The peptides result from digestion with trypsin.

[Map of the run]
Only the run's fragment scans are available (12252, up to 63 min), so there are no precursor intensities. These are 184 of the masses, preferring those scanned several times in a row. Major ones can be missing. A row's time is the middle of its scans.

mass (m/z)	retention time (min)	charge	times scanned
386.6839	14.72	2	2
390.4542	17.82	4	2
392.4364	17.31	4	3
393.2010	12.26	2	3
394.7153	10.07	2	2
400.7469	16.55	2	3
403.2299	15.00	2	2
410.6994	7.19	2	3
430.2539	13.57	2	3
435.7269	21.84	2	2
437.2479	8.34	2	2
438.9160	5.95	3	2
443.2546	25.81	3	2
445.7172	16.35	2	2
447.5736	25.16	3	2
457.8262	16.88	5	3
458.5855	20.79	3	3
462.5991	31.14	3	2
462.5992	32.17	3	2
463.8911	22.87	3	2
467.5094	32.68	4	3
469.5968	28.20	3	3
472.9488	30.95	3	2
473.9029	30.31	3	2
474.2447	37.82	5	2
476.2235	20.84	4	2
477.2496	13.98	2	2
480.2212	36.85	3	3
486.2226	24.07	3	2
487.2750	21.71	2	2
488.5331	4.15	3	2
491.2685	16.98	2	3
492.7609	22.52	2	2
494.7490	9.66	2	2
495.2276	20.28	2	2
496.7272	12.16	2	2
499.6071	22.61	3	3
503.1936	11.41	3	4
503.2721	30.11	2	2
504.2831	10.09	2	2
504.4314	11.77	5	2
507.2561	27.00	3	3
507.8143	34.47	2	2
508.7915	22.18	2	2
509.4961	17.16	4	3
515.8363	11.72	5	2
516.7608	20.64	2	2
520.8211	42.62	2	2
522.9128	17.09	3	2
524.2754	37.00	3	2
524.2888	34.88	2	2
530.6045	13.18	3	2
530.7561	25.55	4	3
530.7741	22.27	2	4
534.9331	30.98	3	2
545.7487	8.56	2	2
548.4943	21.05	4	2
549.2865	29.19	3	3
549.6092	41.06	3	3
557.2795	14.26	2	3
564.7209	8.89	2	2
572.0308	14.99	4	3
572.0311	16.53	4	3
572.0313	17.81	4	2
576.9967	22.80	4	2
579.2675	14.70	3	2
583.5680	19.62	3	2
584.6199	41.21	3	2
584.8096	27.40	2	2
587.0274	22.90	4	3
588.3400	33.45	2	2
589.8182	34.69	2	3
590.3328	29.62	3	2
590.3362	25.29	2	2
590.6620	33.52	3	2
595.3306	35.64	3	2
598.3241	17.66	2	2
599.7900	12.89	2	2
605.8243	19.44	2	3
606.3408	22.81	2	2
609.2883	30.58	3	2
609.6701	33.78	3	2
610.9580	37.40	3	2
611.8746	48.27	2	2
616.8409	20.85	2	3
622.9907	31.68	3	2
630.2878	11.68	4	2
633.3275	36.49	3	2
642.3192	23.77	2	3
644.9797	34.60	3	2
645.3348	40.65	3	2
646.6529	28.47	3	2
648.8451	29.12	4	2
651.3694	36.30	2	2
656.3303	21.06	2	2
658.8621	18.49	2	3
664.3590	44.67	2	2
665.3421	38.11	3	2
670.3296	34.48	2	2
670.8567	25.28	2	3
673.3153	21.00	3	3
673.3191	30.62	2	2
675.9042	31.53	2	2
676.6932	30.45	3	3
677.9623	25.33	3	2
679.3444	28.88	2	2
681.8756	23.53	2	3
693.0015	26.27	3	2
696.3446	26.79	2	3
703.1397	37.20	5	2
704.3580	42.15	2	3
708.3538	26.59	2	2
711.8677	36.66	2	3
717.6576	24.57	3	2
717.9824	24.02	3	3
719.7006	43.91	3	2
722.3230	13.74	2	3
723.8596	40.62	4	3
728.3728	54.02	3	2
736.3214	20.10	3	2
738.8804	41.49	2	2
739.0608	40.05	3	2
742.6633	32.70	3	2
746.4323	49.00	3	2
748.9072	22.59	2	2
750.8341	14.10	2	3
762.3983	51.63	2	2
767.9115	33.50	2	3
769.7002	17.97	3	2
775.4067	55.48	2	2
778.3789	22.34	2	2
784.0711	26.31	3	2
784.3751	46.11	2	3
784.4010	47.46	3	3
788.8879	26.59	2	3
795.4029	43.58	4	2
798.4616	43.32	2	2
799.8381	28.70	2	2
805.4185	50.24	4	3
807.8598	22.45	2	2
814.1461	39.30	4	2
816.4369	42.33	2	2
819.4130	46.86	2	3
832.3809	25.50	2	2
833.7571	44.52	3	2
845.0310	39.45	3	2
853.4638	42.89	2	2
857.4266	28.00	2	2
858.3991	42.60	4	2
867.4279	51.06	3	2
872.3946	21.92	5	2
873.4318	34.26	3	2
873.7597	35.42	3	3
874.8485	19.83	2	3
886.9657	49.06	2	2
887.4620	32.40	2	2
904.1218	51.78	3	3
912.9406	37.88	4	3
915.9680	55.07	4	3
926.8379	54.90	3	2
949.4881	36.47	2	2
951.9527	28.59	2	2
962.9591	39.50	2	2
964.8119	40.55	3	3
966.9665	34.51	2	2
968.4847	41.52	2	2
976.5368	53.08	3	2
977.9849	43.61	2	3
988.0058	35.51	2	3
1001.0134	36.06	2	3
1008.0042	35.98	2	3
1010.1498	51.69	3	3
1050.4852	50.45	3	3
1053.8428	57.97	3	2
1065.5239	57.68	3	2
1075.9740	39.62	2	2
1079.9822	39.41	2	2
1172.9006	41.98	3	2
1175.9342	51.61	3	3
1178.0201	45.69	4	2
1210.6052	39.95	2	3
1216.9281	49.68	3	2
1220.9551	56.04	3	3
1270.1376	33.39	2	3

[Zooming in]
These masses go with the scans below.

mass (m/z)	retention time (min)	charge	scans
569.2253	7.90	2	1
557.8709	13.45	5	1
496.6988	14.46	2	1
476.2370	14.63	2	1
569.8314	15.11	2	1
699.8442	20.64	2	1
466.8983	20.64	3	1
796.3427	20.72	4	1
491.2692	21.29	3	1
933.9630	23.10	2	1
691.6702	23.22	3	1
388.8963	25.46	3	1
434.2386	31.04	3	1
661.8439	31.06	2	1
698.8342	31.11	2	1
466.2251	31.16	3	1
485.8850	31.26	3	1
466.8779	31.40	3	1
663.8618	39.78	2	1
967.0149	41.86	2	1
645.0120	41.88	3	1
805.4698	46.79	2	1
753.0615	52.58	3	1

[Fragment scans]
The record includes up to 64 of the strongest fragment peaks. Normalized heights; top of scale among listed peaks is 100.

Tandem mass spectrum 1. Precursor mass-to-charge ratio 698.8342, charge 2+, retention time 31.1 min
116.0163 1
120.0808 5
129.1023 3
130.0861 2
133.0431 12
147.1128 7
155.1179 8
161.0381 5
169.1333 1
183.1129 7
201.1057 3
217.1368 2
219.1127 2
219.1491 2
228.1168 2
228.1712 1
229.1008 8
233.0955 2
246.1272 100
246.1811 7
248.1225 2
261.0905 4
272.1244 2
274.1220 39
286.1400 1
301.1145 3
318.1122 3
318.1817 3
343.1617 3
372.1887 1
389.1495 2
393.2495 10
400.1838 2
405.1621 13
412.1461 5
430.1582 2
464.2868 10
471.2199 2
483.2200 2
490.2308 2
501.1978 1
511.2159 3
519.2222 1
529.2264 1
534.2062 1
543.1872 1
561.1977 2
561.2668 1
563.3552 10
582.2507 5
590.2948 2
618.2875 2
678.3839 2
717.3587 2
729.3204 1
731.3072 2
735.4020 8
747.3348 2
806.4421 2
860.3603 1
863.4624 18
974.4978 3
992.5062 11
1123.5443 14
Fragment matches: 147.1128 (y1 +K), 246.1811 (y2 +V), 393.2495 (y3 +F), 464.2868 (y4 +A), 563.3552 (y5 +V), 678.3839 (y6 +D), 735.4020 (y7 +G), 806.4421 (y8 +A), 863.4624 (y9 +G), 992.5062 (y10 +E), 1123.5443 (y11 +M), 274.1220 (b2 +C(cam)L), 405.1621 (b3 +M), 534.2062 (b4 +E), 129.1023 (y1-18), 130.0861 (y1-17), 228.1712 (y2-18), 974.4978 (y10-18), 133.0431 (a1), 246.1272 (a2), 219.1127 (AF internal), 233.0955 (ME-28 internal), 261.0905 (ME internal), 272.1244 (GDV internal), 286.1400 (DVA internal), 301.1145 (GAGD internal), 318.1122 (MEG internal), 318.1817 (VAF internal), 343.1617 (AGDV internal), 389.1495 (MEGA internal), 120.0808 (imm F)
Putative IDs:
1. C(cam)LMEGAGDVAFVK (confidence 0.99)

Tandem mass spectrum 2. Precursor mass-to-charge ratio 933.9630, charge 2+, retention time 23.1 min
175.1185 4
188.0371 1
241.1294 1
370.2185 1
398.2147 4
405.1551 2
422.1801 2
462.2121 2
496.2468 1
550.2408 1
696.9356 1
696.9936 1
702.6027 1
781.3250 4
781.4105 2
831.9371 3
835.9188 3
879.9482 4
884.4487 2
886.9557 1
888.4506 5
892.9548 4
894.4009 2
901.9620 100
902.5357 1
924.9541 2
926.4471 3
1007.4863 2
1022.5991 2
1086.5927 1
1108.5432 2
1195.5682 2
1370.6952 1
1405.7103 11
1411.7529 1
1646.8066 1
Fragment matches: 175.1185 (y1 +R), 422.1801 (y3 +SC(cam)), 550.2408 (y4 +Q), 781.3250 (y7 +GSS), 894.4009 (y8 +I), 1007.4863 (y9 +L), 1108.5432 (y10 +T), 1195.5682 (y11 +S), 1405.7103 (y13 +PL), 781.4105 (y14(2+) +R), 831.9371 (y15(2+) +T), 462.2121 (b4), 1086.5927 (b10), 405.1551 (y3-17), 398.2147 (b4-64), 1022.5991 (b10-64), 901.9620 (parent-64(2+)), 924.9541 (parent-18(2+))
Putative IDs:
1. GM(ox)TRPLSTLIGSSQSC(cam)R (confidence 0.99)

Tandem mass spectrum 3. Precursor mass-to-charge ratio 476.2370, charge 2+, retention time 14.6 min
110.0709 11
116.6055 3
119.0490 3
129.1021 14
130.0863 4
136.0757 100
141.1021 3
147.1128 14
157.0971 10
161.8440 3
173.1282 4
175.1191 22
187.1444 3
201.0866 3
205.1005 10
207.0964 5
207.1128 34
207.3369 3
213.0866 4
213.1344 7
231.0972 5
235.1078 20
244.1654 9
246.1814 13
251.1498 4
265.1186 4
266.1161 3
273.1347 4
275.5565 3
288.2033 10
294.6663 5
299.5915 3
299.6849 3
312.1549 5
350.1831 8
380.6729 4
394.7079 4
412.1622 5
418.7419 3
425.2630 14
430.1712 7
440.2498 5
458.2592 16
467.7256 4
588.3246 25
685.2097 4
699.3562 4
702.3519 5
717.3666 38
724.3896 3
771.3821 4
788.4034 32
Fragment matches: 175.1191 (y1 +R), 288.2033 (y2 +L), 425.2630 (y3 +H), 588.3246 (y4 +Y), 294.6663 (y4(2+)), 717.3666 (y5 +E), 788.4034 (y6 +A), 394.7079 (y6(2+)), 235.1078 (b2 +YA), 699.3562 (y5-18), 350.1831 (y5-18(2+)), 771.3821 (y6-17), 207.1128 (a2), 467.7256 (parent-17(2+)), 201.0866 (AE internal), 251.1498 (HL internal), 412.1622 (EYH-18 internal), 430.1712 (EYH internal), 110.0709 (imm H), 136.0757 (imm Y)
Putative IDs:
1. YAEYHLR (confidence 0.99)

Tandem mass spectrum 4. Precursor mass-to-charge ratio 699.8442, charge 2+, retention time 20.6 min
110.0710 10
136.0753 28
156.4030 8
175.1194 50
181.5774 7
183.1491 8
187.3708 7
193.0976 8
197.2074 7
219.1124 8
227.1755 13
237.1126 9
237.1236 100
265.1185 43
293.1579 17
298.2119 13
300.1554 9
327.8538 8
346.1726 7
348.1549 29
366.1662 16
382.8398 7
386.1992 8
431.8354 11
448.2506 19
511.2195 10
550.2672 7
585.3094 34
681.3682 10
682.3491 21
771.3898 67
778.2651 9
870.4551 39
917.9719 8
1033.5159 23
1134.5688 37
Fragment matches: 175.1194 (y1 +R), 448.2506 (y4 +ATT), 585.3094 (y5 +H), 293.1579 (y5(2+)), 771.3898 (y6 +W), 386.1992 (y6(2+)), 870.4551 (y7 +V), 1033.5159 (y8 +Y), 1134.5688 (y9 +T), 265.1185 (b2 +TY), 366.1662 (b3 +T), 348.1549 (b3-18), 511.2195 (b4-18), 237.1236 (a2), 550.2672 (TYVW internal), 110.0710 (imm H), 136.0753 (imm Y)
Putative IDs:
1. TYTYVWHATTR (confidence 0.99)

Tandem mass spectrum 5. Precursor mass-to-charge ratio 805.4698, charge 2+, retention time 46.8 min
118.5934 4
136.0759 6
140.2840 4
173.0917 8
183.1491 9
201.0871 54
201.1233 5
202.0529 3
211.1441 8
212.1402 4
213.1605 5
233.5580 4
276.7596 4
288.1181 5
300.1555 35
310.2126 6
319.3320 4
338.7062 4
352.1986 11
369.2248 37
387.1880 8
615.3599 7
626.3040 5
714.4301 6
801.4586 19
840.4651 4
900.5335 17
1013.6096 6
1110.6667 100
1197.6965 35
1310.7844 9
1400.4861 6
Fragment matches: 369.2248 (y3 +PPR), 615.3599 (y5 +FV), 714.4301 (y6 +V), 801.4586 (y7 +S), 900.5335 (y8 +V), 1013.6096 (y9 +I), 1110.6667 (y10 +P), 1197.6965 (y11 +S), 1310.7844 (y12 +L), 201.0871 (b2 +AE), 300.1555 (b3 +V), 352.1986 (y3-17), 173.0917 (a2), 183.1491 (PI-28 internal), 201.1233 (LS internal), 211.1441 (PI internal), 213.1605 (VL internal), 310.2126 (PIV internal)
Putative IDs:
1. AEVLSPIVSVFVPPR (confidence 0.99)

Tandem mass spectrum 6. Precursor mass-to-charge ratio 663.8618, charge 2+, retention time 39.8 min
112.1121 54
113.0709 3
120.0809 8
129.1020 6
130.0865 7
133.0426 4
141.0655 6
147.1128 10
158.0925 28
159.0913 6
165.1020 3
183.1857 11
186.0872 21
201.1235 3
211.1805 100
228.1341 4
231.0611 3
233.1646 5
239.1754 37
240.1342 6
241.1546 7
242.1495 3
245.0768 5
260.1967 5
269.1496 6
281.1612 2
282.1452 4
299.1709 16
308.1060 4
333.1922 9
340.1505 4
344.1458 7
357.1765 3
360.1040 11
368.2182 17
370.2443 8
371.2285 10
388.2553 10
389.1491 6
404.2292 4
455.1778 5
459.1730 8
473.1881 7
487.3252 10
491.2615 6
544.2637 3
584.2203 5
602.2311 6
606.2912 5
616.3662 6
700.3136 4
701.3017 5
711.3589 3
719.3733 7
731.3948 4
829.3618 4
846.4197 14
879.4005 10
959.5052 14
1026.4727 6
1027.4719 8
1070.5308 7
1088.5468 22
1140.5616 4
Fragment matches: 147.1128 (y1 +K), 260.1967 (y2 +I), 388.2553 (y3 +Q), 487.3252 (y4 +V), 616.3662 (y5 +E), 731.3948 (y6 +D), 846.4197 (y7 +D), 959.5052 (y8 +L), 1088.5468 (y9 +E), 239.1754 (b2 +(+26)-VL), 368.2182 (b3 +E), 711.3589 (b6 +LDD), 129.1020 (y1-18), 130.0865 (y1-17), 370.2443 (y3-18), 371.2285 (y3-17), 1070.5308 (y9-18), 211.1805 (a2), 228.1341 (VQ internal), 231.0611 (DD internal), 242.1495 (QI internal), 245.0768 (DE internal), 344.1458 (LDD internal), 357.1765 (EVQ internal), 360.1040 (DDE internal), 459.1730 (DDEV internal), 473.1881 (ELDD internal)
Putative IDs:
1. (+26)-VLELDDEVQIK (confidence 0.75)

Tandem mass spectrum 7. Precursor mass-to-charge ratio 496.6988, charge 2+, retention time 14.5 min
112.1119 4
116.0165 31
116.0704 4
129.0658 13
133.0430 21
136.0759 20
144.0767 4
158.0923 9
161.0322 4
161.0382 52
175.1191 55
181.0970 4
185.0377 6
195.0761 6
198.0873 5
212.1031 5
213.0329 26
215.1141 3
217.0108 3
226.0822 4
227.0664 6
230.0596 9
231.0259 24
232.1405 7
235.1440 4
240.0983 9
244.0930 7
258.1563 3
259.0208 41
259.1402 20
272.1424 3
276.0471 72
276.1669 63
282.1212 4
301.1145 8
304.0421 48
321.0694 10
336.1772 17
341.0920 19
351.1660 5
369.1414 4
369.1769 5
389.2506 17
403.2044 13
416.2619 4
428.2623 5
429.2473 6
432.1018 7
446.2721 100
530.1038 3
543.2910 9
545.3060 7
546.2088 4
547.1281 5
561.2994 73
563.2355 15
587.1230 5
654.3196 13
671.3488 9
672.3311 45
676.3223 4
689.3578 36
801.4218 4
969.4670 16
Fragment matches: 175.1191 (y1 +R), 276.1669 (y2 +T), 389.2506 (y3 +L), 446.2721 (y4 +G), 561.2994 (y5 +D), 672.3311 (y6 +Q(-nh3)), 321.0694 (b2 +C(cam)C(cam)), 432.1018 (b3 +Q(-nh3)), 547.1281 (b4 +D), 158.0923 (y1-17), 258.1563 (y2-18), 259.1402 (y2-17), 428.2623 (y4-18), 429.2473 (y4-17), 543.2910 (y5-18), 654.3196 (y6-18), 530.1038 (b4-17), 587.1230 (b5-17), 133.0430 (a1), 227.0664 (Q(-nh3)D internal)
Putative IDs:
1. C(cam)C(cam)Q(-nh3)DGLTR (confidence 0.90)

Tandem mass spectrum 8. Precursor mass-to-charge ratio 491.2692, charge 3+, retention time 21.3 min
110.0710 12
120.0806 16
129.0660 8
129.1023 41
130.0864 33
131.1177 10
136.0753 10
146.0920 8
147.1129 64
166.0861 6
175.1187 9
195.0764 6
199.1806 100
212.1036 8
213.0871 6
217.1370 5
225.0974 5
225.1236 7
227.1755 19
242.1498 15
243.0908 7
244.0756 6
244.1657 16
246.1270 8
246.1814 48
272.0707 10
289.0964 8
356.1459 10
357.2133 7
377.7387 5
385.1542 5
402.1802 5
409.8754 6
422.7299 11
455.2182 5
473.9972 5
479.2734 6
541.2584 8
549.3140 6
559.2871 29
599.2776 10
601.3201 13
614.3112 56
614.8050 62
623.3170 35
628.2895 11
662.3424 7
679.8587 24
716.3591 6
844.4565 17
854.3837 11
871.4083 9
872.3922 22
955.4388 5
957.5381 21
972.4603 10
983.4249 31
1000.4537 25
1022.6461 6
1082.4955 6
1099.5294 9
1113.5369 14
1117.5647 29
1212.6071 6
Fragment matches: 147.1129 (y1 +K), 246.1814 (y2 +V), 601.3201 (y5 +PEE), 844.4565 (y7 +SR), 422.7299 (y7(2+)), 957.5381 (y8 +L), 479.2734 (y8(2+)), 1117.5647 (y9 +C(cam)), 559.2871 (y9(2+)), 623.3170 (y10(2+) +Q), 679.8587 (y11(2+) +L), 227.1755 (b2 +LL), 129.1023 (y1-18), 130.0864 (y1-17), 357.2133 (y3-18), 614.3112 (y10-18(2+)), 614.8050 (y10-17(2+)), 199.1806 (a2), 242.1498 (LQ internal), 289.0964 (QC(cam) internal), 356.1459 (PEE internal), 402.1802 (LQC(cam) internal)
Putative IDs:
1. LLQC(cam)LSRPEEVK (confidence 0.99)

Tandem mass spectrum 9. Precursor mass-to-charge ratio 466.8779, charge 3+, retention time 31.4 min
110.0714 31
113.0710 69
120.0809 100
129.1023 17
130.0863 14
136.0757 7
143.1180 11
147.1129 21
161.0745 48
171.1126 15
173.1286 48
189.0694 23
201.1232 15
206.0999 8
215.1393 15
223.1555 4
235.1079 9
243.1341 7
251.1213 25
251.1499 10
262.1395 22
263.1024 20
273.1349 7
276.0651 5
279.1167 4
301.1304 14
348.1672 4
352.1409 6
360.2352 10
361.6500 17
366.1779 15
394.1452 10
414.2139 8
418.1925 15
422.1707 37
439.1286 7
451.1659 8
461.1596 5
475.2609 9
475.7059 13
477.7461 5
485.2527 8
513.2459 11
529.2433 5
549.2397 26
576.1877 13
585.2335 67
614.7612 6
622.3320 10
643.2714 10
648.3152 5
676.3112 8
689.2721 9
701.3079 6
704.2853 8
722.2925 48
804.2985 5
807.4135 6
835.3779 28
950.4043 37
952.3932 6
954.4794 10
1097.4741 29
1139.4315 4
Fragment matches: 147.1129 (y1 +K), 262.1395 (y2 +D), 422.1707 (y3 +C(cam)), 585.2335 (y4 +Y), 722.2925 (y5 +H), 361.6500 (y5(2+)), 835.3779 (y6 +L), 418.1925 (y6(2+)), 950.4043 (y7 +D), 475.7059 (y7(2+)), 1097.4741 (y8 +F), 549.2397 (y8(2+)), 614.7612 (y9(2+) +M), 643.2714 (y10(2+) +G), 171.1126 (b2 +LG), 129.1023 (y1-18), 130.0863 (y1-17), 704.2853 (y5-18), 143.1180 (a2), 161.0745 (GM-28 internal), 189.0694 (GM internal), 223.1555 (LH-28 internal), 235.1079 (FD-28 internal), 251.1213 (MF-28 internal), 251.1499 (LH internal), 263.1024 (FD internal), 273.1349 (HY-28 internal), 276.0651 (C(cam)D internal), 279.1167 (MF internal), 301.1304 (HY internal), 366.1779 (DLH internal), 394.1452 (MFD internal), 414.2139 (LHY internal), 439.1286 (YC(cam)D internal), 451.1659 (GMFD internal), 461.1596 (HYC(cam) internal), 513.2459 (FDLH internal), 529.2433 (DLHY internal), 576.1877 (HYC(cam)D internal), 110.0714 (imm H), 120.0809 (imm F), 136.0757 (imm Y)
Putative IDs:
1. LGMFDLHYC(cam)DK (confidence 0.99)

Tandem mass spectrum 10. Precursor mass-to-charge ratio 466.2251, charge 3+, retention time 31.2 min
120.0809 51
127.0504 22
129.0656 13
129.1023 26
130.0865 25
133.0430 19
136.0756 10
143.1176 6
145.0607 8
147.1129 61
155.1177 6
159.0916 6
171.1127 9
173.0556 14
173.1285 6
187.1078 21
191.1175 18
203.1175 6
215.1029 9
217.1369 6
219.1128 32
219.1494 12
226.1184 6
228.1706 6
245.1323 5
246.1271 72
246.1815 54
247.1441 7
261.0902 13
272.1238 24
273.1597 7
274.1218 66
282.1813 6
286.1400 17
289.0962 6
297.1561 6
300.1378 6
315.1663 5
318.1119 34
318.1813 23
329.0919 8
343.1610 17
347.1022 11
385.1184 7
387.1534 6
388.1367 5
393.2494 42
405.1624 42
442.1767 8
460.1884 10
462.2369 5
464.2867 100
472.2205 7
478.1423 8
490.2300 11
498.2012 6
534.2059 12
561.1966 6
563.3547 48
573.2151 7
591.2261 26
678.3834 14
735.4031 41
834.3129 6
Same neutral mass as scan 1, in a different charge state and at about the same time. The peaks in common include scan 1's b4, y1, y2, y3, y4, y5, y6 and y7.
Fragment matches: 147.1129 (y1 +K), 246.1815 (y2 +V), 393.2494 (y3 +F), 464.2867 (y4 +A), 563.3547 (y5 +V), 282.1813 (y5(2+)), 678.3834 (y6 +D), 735.4031 (y7 +G), 274.1218 (b2 +C(cam)L), 405.1624 (b3 +M), 534.2059 (b4 +E), 591.2261 (b5 +G), 834.3129 (b8 +AGD), 129.1023 (y1-18), 130.0865 (y1-17), 228.1706 (y2-18), 387.1534 (b3-18), 573.2151 (b5-18), 133.0430 (a1), 246.1271 (a2), 129.0656 (GA internal), 143.1176 (VA-28 internal), 145.0607 (GD-28 internal), 171.1127 (VA internal), 173.0556 (GD internal), 187.1078 (DV-28 internal), 191.1175 (AF-28 internal), 215.1029 (DV internal), 217.1369 (LM-28 internal), 219.1128 (AF internal), 219.1494 (FV-28 internal), 245.1323 (LM internal), 247.1441 (FV internal), 261.0902 (ME internal), 272.1238 (GDV internal), 286.1400 (DVA internal), 318.1119 (MEG internal), 318.1813 (VAF internal), 343.1610 (AGDV internal), 120.0809 (imm F)
Putative IDs:
1. C(cam)LMEGAGDVAFVK (confidence 0.99)

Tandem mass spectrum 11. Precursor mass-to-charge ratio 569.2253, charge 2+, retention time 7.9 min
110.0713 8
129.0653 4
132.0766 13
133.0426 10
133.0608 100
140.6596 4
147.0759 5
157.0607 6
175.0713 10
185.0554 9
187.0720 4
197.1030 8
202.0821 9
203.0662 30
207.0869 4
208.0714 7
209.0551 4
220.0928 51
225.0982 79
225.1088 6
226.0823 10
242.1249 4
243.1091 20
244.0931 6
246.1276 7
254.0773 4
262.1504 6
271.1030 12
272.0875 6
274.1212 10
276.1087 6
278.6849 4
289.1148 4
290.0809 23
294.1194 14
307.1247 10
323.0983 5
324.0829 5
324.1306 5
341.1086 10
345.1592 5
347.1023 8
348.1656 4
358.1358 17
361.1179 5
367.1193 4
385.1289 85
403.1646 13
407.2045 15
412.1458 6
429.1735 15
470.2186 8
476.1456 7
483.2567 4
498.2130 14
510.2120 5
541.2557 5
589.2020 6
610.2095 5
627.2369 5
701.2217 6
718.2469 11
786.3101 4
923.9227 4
Fragment matches: 133.0608 (y1 +N), 220.0928 (y2 +S), 307.1247 (y3 +S), 243.1091 (b2 +NQ), 358.1358 (b3 +D), 429.1735 (b4 +A), 589.2020 (b5 +C(cam)), 718.2469 (b6 +E), 202.0821 (y2-18), 203.0662 (y2-17), 289.1148 (y3-18), 225.0982 (b2-18), 226.0823 (b2-17), 341.1086 (b3-17), 412.1458 (b4-17), 701.2217 (b6-17), 147.0759 (SS-28 internal), 157.0607 (SS-18 internal), 175.0713 (SS internal), 187.0720 (DA internal), 244.0931 (QD internal), 290.0809 (C(cam)E internal), 347.1023 (DAC(cam) internal), 361.1179 (AC(cam)E internal), 403.1646 (C(cam)EL internal), 476.1456 (DAC(cam)E internal), 133.0426 (imm C(cam))
Putative IDs:
1. NQDAC(cam)ELSSN (confidence 0.99)

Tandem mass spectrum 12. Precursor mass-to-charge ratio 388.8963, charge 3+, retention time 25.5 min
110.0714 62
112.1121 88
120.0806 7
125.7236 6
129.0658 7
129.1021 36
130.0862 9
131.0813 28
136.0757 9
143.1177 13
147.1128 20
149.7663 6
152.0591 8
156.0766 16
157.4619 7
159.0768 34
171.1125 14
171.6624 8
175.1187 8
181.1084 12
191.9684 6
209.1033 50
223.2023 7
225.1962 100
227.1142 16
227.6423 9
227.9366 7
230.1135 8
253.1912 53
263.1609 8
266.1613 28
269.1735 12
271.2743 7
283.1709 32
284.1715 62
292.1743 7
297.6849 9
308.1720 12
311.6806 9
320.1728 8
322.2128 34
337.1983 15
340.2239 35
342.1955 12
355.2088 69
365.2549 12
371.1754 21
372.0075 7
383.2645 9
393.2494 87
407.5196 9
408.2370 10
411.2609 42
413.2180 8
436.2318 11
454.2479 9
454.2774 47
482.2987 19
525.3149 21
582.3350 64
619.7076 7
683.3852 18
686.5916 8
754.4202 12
Fragment matches: 147.1128 (y1 +K), 284.1715 (y2 +H), 355.2088 (y3 +A), 454.2774 (y4 +V), 227.6423 (y4(2+)), 525.3149 (y5 +A), 263.1609 (y5(2+)), 582.3350 (y6 +G), 683.3852 (y7 +T), 342.1955 (y7(2+)), 754.4202 (y8 +A), 253.1912 (b2 +(+26)-LL), 340.2239 (b3 +S), 411.2609 (b4 +A), 482.2987 (b5 +A), 129.1021 (y1-18), 130.0862 (y1-17), 266.1613 (y2-18), 337.1983 (y3-18), 322.2128 (b3-18), 393.2494 (b4-18), 112.1121 (a1), 225.1962 (a2), 383.2645 (a4), 129.0658 (GA internal), 131.0813 (SA-28 internal), 143.1177 (AV-28 internal), 159.0768 (SA internal), 171.1125 (AV internal), 181.1084 (AH-28 internal), 209.1033 (AH internal), 230.1135 (SAA internal), 308.1720 (VAH internal), 110.0714 (imm H)
Putative IDs:
1. (+26)-LLSAATGAVAHK (confidence 0.90)

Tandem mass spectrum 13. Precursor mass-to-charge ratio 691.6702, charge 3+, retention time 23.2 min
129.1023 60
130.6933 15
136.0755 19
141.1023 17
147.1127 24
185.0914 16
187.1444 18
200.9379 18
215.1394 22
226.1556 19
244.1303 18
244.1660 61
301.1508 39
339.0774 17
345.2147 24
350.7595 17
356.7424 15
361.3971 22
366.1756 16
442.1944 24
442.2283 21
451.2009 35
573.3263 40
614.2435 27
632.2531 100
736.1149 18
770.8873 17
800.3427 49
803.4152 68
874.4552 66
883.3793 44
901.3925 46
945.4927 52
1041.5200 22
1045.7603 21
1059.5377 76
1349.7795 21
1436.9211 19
Fragment matches: 147.1127 (y1 +K), 244.1660 (y2 +P), 345.2147 (y3 +T), 573.3263 (y5 +LD), 803.4152 (y7 +TE), 874.4552 (y8 +A), 945.4927 (y9 +A), 1059.5377 (y10 +N), 301.1508 (b3 +GDK), 632.2531 (b6 +ESD), 800.3427 (b8 +PA), 901.3925 (b9 +T), 451.2009 (b9(2+)), 129.1023 (y1-18), 226.1556 (y2-18), 442.2283 (y4-18), 1041.5200 (y10-18), 614.2435 (b6-18), 883.3793 (b9-18), 442.1944 (b9-18(2+)), 187.1444 (TI-28 internal), 215.1394 (TI internal), 244.1303 (DK internal)
Putative IDs:
1. GDKESDPATINAATELDTPK (confidence 0.99)

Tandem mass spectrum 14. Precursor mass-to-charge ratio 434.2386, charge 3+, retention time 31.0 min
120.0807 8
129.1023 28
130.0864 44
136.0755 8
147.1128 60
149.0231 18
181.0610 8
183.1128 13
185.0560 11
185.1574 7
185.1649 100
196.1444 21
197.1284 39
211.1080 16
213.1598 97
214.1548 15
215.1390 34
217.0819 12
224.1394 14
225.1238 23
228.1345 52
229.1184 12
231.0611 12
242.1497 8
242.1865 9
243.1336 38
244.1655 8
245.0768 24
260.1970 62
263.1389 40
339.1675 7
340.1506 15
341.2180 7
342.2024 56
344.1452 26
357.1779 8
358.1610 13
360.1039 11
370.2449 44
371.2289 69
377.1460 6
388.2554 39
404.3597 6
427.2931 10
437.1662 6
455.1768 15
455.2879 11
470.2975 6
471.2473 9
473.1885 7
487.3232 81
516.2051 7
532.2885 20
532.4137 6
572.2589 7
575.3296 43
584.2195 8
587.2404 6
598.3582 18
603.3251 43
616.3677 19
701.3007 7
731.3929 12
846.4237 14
Fragment matches: 147.1128 (y1 +K), 260.1970 (y2 +I), 388.2554 (y3 +Q), 487.3232 (y4 +V), 244.1655 (y4(2+)), 616.3677 (y5 +E), 731.3929 (y6 +D), 846.4237 (y7 +D), 213.1598 (b2 +VL), 342.2024 (b3 +E), 455.2879 (b4 +L), 129.1023 (y1-18), 130.0864 (y1-17), 242.1865 (y2-18), 370.2449 (y3-18), 371.2289 (y3-17), 470.2975 (y4-17), 598.3582 (y5-18), 471.2473 (y8-18(2+)), 185.1649 (a2), 427.2931 (a4), 214.1548 (QI-28 internal), 215.1390 (LE-28 internal), 217.0819 (DE-28 internal), 225.1238 (LE-18 internal), 228.1345 (VQ internal), 229.1184 (LD internal), 231.0611 (DD internal), 242.1497 (QI internal), 243.1336 (LE internal), 245.0768 (DE internal), 339.1675 (EVQ-18 internal), 340.1506 (ELD-18 internal), 341.2180 (VQI internal), 344.1452 (LDD internal), 357.1779 (EVQ internal), 358.1610 (ELD internal), 360.1039 (DDE internal), 473.1885 (ELDD internal)
Putative IDs:
1. VLELDDEVQIK (confidence 0.99)

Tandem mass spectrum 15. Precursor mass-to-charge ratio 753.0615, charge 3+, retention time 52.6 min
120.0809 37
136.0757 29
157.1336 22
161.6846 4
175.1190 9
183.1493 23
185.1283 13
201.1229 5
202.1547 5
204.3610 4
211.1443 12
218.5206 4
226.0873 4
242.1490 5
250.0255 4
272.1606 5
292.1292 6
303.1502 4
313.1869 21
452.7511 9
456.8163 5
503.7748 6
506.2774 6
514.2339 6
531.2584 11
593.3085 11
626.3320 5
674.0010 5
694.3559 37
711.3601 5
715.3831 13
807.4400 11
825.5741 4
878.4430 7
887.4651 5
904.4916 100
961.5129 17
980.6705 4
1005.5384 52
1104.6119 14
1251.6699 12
Fragment matches: 175.1190 (y1 +R), 506.2774 (y4 +MTV), 593.3085 (y5 +S), 694.3559 (y6 +T), 807.4400 (y7 +L), 904.4916 (y8 +P), 452.7511 (y8(2+)), 1005.5384 (y9 +T), 1104.6119 (y10 +V), 1251.6699 (y11 +F), 185.1283 (b2 +AL), 313.1869 (b3 +Q), 531.2584 (b5 +MS), 715.3831 (b7 +LA), 878.4430 (b8 +Y), 887.4651 (y8-17), 514.2339 (b5-17), 157.1336 (a2), 183.1493 (PL-28 internal), 201.1229 (SL internal), 211.1443 (PL internal), 242.1490 (LQ internal), 272.1606 (SLA internal), 292.1292 (YQ internal), 120.0809 (imm F), 136.0757 (imm Y)
Putative IDs:
1. ALQMSLAYQFVTPLTSMTVR (confidence 0.99)

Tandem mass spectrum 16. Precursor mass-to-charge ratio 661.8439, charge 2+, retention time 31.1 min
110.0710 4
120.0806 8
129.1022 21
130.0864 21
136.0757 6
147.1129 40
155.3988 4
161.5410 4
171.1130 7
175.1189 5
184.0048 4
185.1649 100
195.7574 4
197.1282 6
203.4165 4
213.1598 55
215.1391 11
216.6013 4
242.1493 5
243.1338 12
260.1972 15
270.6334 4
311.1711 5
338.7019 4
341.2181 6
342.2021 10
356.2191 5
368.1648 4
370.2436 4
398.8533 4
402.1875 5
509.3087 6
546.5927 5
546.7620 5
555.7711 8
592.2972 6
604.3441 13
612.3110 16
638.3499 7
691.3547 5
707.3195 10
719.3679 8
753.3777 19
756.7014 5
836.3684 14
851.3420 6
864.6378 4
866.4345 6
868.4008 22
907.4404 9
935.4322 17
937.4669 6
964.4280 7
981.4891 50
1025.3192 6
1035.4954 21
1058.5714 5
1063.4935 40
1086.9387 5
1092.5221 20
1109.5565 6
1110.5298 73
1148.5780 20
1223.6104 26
Relative to scan 14, the neutral mass is about 21.98 Da heavier. The peaks in common include scan 14's b2, b3, y1 and y2. Shifted by that mass: scan 14's y5 to 638.3499, y6 to 753.3777, y7 to 868.4008.
Fragment matches: 147.1129 (y1 +K), 260.1972 (y2 +I), 638.3499 (y5 +E(na)VQ), 753.3777 (y6 +D), 868.4008 (y7 +D), 981.4891 (y8 +L), 1110.5298 (y9 +E), 555.7711 (y9(2+)), 1223.6104 (y10 +L), 612.3110 (y10(2+)), 213.1598 (b2 +VL), 342.2021 (b3 +E), 836.3684 (b7), 935.4322 (b8 +V), 1063.4935 (b9 +Q), 129.1022 (y1-18), 130.0864 (y1-17), 370.2436 (y3-18), 1092.5221 (y9-18), 546.7620 (y9-18(2+)), 185.1649 (a2), 907.4404 (a8), 1035.4954 (a9), 215.1391 (LE-28 internal), 242.1493 (QI internal), 243.1338 (LE internal), 341.2181 (VQI internal), 356.2191 (LEL internal)
Putative IDs:
1. VLELDDEVQIK, carrying a sodium ion in place of a proton (+21.982 Da) at an undetermined site (confidence 0.90)

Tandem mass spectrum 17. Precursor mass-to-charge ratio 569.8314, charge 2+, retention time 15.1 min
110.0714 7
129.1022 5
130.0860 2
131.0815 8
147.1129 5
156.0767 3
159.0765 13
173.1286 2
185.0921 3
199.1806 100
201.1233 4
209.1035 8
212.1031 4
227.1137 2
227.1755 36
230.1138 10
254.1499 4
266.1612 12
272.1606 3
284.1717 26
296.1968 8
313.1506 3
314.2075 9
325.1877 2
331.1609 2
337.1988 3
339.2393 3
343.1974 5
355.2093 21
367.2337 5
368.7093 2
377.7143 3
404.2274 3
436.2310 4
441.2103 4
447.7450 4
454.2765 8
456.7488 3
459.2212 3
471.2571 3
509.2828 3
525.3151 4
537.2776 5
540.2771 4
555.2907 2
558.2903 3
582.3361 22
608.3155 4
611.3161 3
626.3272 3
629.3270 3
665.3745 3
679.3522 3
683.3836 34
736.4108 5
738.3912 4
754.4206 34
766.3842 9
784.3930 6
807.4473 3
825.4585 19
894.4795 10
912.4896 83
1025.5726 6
Relative to scan 12, the neutral mass is about 26.02 Da lighter. The peaks in common include that scan's y1, y2, y3, y4, y5, y6, y7 and y8. Shifted by that mass: that scan's b2 to 227.1755, b3 to 314.2075.
Fragment matches: 147.1129 (y1 +K), 284.1717 (y2 +H), 355.2093 (y3 +A), 454.2765 (y4 +V), 525.3151 (y5 +A), 582.3361 (y6 +G), 683.3836 (y7 +T), 754.4206 (y8 +A), 377.7143 (y8(2+)), 825.4585 (y9 +A), 912.4896 (y10 +S), 456.7488 (y10(2+)), 1025.5726 (y11 +L), 227.1755 (b2 +LL), 314.2075 (b3 +S), 129.1022 (y1-18), 130.0860 (y1-17), 266.1612 (y2-18), 337.1988 (y3-18), 665.3745 (y7-18), 736.4108 (y8-18), 368.7093 (y8-18(2+)), 807.4473 (y9-18), 404.2274 (y9-18(2+)), 894.4795 (y10-18), 447.7450 (y10-18(2+)), 296.1968 (b3-18), 367.2337 (b4-18), 199.1806 (a2), 131.0815 (SA-28 internal), 159.0765 (SA internal), 173.1286 (LS-28 internal), 201.1233 (LS internal), 209.1035 (AH internal), 212.1031 (SAA-18 internal), 230.1138 (SAA internal), 254.1499 (LSA-18 internal), 272.1606 (LSA internal), 331.1609 (SAAT internal), 343.1974 (LSAA internal), 110.0714 (imm H)
Putative IDs:
1. LLSAATGAVAHK (confidence 0.99)

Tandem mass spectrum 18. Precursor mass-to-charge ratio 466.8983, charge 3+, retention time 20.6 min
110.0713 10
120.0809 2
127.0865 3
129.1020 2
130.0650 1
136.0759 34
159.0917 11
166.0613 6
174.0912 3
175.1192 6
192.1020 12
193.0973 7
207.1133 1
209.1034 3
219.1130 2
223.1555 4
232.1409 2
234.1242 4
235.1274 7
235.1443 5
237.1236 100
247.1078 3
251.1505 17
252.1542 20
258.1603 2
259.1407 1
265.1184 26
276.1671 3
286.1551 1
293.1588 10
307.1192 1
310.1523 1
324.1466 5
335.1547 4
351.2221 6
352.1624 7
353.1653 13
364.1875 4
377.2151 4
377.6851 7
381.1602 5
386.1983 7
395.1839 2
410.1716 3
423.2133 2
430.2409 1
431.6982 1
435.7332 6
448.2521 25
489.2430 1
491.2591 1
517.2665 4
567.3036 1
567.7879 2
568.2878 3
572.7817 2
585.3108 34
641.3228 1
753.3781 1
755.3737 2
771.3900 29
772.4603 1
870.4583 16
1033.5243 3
The same neutral mass as scan 4, at another charge and at about the same time. Recurring here: scan 4's y1, y4, y5, y5(2+), y6, y6(2+), y7 and y8.
Fragment matches: 175.1192 (y1 +R), 276.1671 (y2 +T), 377.2151 (y3 +T), 448.2521 (y4 +A), 585.3108 (y5 +H), 293.1588 (y5(2+)), 771.3900 (y6 +W), 386.1983 (y6(2+)), 870.4583 (y7 +V), 435.7332 (y7(2+)), 1033.5243 (y8 +Y), 517.2665 (y8(2+)), 567.7879 (y9(2+) +T), 265.1184 (b2 +TY), 259.1407 (y2-17), 430.2409 (y4-18), 567.3036 (y5-18), 568.2878 (y5-17), 753.3781 (y6-18), 377.6851 (y6-17(2+)), 247.1078 (b2-18), 237.1236 (a2), 209.1034 (HA internal), 258.1603 (VW-28 internal), 286.1551 (VW internal), 310.1523 (HAT internal), 324.1466 (WH internal), 364.1875 (TYV internal), 395.1839 (WHA internal), 423.2133 (VWH internal), 110.0713 (imm H), 136.0759 (imm Y), 159.0917 (imm W)
Putative IDs:
1. TYTYVWHATTR (confidence 0.99)

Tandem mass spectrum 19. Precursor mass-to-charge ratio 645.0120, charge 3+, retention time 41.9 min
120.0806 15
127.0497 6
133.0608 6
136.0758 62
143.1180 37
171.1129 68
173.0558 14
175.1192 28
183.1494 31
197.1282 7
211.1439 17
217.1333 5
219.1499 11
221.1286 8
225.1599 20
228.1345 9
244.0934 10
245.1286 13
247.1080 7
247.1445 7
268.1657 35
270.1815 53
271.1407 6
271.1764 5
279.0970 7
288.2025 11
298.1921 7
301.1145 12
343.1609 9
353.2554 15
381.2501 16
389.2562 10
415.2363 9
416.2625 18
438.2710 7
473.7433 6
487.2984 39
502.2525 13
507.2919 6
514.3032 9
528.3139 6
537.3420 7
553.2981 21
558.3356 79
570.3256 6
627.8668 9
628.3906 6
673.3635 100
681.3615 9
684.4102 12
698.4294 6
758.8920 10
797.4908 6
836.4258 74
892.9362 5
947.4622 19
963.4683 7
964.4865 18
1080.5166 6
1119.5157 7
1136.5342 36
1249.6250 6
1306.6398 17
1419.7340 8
Fragment matches: 175.1192 (y1 +R), 288.2025 (y2 +L), 416.2625 (y3 +Q), 487.2984 (y4 +A), 558.3356 (y5 +A), 673.3635 (y6 +D), 836.4258 (y7 +Y), 964.4865 (y8 +Q), 1136.5342 (y10 +GD), 1249.6250 (y11 +I), 1306.6398 (y12 +G), 1419.7340 (y13 +I), 758.8920 (y14(2+) +P), 171.1129 (b2 +VA), 270.1815 (b3 +V), 514.3032 (b5 +FP), 684.4102 (b7 +IG), 797.4908 (b8 +I), 271.1764 (y2-17), 947.4622 (y8-17), 473.7433 (y8-18(2+)), 1119.5157 (y10-17), 143.1180 (a2), 173.0558 (GD internal), 183.1494 (PI-28 internal), 211.1439 (PI internal), 217.1333 (FP-28 internal), 219.1499 (VF-28 internal), 228.1345 (GIG internal), 244.0934 (DQ internal), 245.1286 (FP internal), 247.1445 (VF internal), 268.1657 (PIG internal), 271.1407 (AAQ internal), 279.0970 (YD internal), 301.1145 (GDQ internal), 343.1609 (GIGD internal), 381.2501 (PIGI internal), 415.2363 (AVFP internal), 438.2710 (PIGIG internal), 553.2981 (PIGIGD internal), 120.0806 (imm F), 136.0758 (imm Y)
Putative IDs:
1. VAVFPIGIGDQYDAAQLR (confidence 0.99)

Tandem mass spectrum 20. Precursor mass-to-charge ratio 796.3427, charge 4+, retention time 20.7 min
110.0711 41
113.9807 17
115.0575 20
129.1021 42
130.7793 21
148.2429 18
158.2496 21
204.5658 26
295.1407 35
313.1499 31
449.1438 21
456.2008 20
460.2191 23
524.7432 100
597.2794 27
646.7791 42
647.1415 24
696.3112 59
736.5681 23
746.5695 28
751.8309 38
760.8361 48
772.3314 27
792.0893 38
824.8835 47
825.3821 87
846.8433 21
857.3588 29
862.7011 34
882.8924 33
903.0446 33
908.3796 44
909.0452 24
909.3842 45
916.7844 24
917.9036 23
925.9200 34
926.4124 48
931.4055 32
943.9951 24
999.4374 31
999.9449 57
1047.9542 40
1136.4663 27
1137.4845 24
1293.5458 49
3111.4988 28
Fragment matches: 524.7432 (y8(2+)), 646.7791 (y10(2+) +ED), 696.3112 (y11(2+) +V), 760.8361 (y12(2+) +E), 824.8835 (y13(2+) +K), 925.9200 (y15(2+) +SD), 999.4374 (y16(2+) +F), 1136.4663 (y18(2+) +C(cam)N), 1293.5458 (y21(2+) +GEQ), 862.7011 (y21(3+)), 908.3796 (y22(3+) +H), 313.1499 (b3 +PSQ), 460.2191 (b4 +F), 597.2794 (b5 +H), 456.2008 (b8(2+) +GEQ), 751.8309 (y12-18(2+)), 1047.9542 (y17-17(2+)), 295.1407 (b3-18), 792.0893 (parent-17(4+)), 110.0711 (imm H), 825.3821 (y13(2+) 13C), 999.9449 (y16(2+) 13C)
Putative IDs:
1. PSQFHGEQC(cam)NFSDKEVEDC(cam)VSNRPC(cam)R (confidence 0.90)

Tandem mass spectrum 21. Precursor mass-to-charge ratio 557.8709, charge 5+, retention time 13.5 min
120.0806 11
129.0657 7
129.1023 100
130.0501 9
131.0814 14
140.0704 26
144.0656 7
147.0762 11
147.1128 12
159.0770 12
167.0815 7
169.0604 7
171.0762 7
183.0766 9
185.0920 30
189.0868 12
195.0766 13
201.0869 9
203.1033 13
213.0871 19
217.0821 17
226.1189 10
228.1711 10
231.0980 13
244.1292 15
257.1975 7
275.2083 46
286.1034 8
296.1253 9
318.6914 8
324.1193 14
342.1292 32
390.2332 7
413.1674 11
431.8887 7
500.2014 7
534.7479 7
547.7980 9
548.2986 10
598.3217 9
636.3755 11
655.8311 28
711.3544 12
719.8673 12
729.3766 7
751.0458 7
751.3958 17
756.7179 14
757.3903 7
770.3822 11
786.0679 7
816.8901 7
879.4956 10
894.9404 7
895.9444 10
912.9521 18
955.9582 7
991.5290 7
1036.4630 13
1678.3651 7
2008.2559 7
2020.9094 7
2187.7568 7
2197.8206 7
Fragment matches: 147.1128 (y1 +K), 275.2083 (y2 +K), 390.2332 (y3 +D), 636.3755 (y5 +FV), 318.6914 (y5(2+)), 751.3958 (y6 +D), 879.4956 (y7 +K), 547.7980 (y9(2+) +SQ), 598.3217 (y10(2+) +T), 655.8311 (y11(2+) +D), 719.8673 (y12(2+) +Q), 770.3822 (y13(2+) +T), 912.9521 (y16(2+) +PTS), 756.7179 (y20(3+)), 231.0980 (b2 +ET), 129.1023 (y1-18), 257.1975 (y2-18), 711.3544 (y12-17(2+)), 213.0871 (b2-18), 342.1292 (b3-18), 413.1674 (b4-18), 500.2014 (b5-18), 203.1033 (a2), 120.0806 (imm F), 548.2986 (y9(2+) 13C)
Putative IDs:
1. ETEASSEVKPTSTQDTSQKDFVDKK (confidence 0.99)

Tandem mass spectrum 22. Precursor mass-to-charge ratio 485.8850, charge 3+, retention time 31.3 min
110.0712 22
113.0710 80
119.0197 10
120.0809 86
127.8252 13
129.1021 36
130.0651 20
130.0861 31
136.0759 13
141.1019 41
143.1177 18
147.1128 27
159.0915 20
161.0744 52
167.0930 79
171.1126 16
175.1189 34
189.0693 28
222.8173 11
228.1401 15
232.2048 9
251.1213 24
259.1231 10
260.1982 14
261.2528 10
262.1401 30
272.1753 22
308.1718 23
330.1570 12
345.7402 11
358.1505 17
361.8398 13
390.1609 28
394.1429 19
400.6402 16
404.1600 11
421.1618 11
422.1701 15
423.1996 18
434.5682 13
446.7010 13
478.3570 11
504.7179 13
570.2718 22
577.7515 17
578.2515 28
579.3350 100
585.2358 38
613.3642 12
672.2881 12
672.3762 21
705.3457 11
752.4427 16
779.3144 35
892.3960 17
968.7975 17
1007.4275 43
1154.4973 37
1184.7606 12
Against scan 9, this peptide measures about 57.02 Da heavier. Recurring here: scan 9's b2, y1, y2, y3 and y4. Moved by the same mass, divided by the ion's charge: scan 9's y5 to 779.3144, y5(2+) to 390.1609, y6 to 892.3960, y6(2+) to 446.7010, y7 to 1007.4275.
Fragment matches: 147.1128 (y1 +K), 262.1401 (y2 +D), 422.1701 (y3 +C(cam)), 585.2358 (y4 +Y), 779.3144 (y5 +H(cam)), 390.1609 (y5(2+)), 892.3960 (y6 +L), 446.7010 (y6(2+)), 1007.4275 (y7 +D), 1154.4973 (y8 +F), 577.7515 (y8(2+)), 171.1126 (b2 +LG), 129.1021 (y1-18), 130.0861 (y1-17), 404.1600 (y3-18), 143.1177 (a2), 394.1429 (MFD internal), 423.1996 (DLH(cam) internal), 110.0712 (imm H), 120.0809 (imm F), 136.0759 (imm Y)
Putative IDs:
1. LGMFDLH(cam)YC(cam)DK (confidence 0.90)

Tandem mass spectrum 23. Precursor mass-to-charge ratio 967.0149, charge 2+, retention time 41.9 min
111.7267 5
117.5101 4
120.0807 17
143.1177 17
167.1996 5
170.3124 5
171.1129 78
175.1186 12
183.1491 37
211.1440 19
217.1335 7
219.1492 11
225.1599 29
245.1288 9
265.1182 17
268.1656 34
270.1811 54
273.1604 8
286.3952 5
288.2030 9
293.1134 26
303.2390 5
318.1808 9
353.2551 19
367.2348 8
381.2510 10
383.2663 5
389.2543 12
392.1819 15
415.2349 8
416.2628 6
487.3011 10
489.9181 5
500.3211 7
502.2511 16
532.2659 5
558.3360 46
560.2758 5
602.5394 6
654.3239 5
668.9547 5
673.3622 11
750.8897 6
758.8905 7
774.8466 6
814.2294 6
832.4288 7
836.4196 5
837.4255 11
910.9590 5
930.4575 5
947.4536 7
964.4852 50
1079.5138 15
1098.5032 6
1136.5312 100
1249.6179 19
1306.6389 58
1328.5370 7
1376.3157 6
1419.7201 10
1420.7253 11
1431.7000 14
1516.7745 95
Same neutral mass as scan 19, in a different charge state and at about the same time. The peaks in common include that scan's y6, y7, y8, y10, y11, y12, y13 and y14(2+).
Fragment matches: 175.1186 (y1 +R), 288.2030 (y2 +L), 416.2628 (y3 +Q), 487.3011 (y4 +A), 558.3360 (y5 +A), 673.3622 (y6 +D), 836.4196 (y7 +Y), 964.4852 (y8 +Q), 1079.5138 (y9 +D), 1136.5312 (y10 +G), 1249.6179 (y11 +I), 1306.6389 (y12 +G), 1419.7201 (y13 +I), 1516.7745 (y14 +P), 758.8905 (y14(2+)), 832.4288 (y15(2+) +F), 171.1129 (b2 +VA), 270.1811 (b3 +V), 947.4536 (y8-17), 143.1177 (a2), 183.1491 (PI-28 internal), 211.1440 (PI internal), 217.1335 (FP-28 internal), 245.1288 (FP internal), 268.1656 (PIG internal), 318.1808 (AVF internal), 381.2510 (PIGI internal), 415.2349 (AVFP internal), 120.0807 (imm F), 1420.7253 (y13 13C)
Putative IDs:
1. VAVFPIGIGDQYDAAQLR (confidence 0.99)

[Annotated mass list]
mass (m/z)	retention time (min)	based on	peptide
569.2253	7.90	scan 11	NQDAC(cam)ELSSN
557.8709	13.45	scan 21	ETEASSEVKPTSTQDTSQKDFVDKK
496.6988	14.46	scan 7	C(cam)C(cam)Q(-nh3)DGLTR
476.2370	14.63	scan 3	YAEYHLR
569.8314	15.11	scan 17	LLSAATGAVAHK
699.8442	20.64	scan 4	TYTYVWHATTR
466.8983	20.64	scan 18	TYTYVWHATTR
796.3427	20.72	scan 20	PSQFHGEQC(cam)NFSDKEVEDC(cam)VSNRPC(cam)R
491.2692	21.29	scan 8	LLQC(cam)LSRPEEVK
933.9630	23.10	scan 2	GM(ox)TRPLSTLIGSSQSC(cam)R
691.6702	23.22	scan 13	GDKESDPATINAATELDTPK
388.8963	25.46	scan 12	(+26)-LLSAATGAVAHK
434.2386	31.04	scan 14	VLELDDEVQIK
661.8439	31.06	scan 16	VLELDDEVQIK plus a sodium ion in place of a proton (+21.982 Da), site not determined
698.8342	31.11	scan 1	C(cam)LMEGAGDVAFVK
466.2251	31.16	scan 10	C(cam)LMEGAGDVAFVK
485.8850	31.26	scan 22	LGMFDLH(cam)YC(cam)DK
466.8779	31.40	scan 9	LGMFDLHYC(cam)DK
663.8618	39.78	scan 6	(+26)-VLELDDEVQIK (uncertain)
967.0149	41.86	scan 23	VAVFPIGIGDQYDAAQLR
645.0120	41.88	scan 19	VAVFPIGIGDQYDAAQLR
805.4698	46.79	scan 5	AEVLSPIVSVFVPPR
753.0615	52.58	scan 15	ALQMSLAYQFVTPLTSMTVR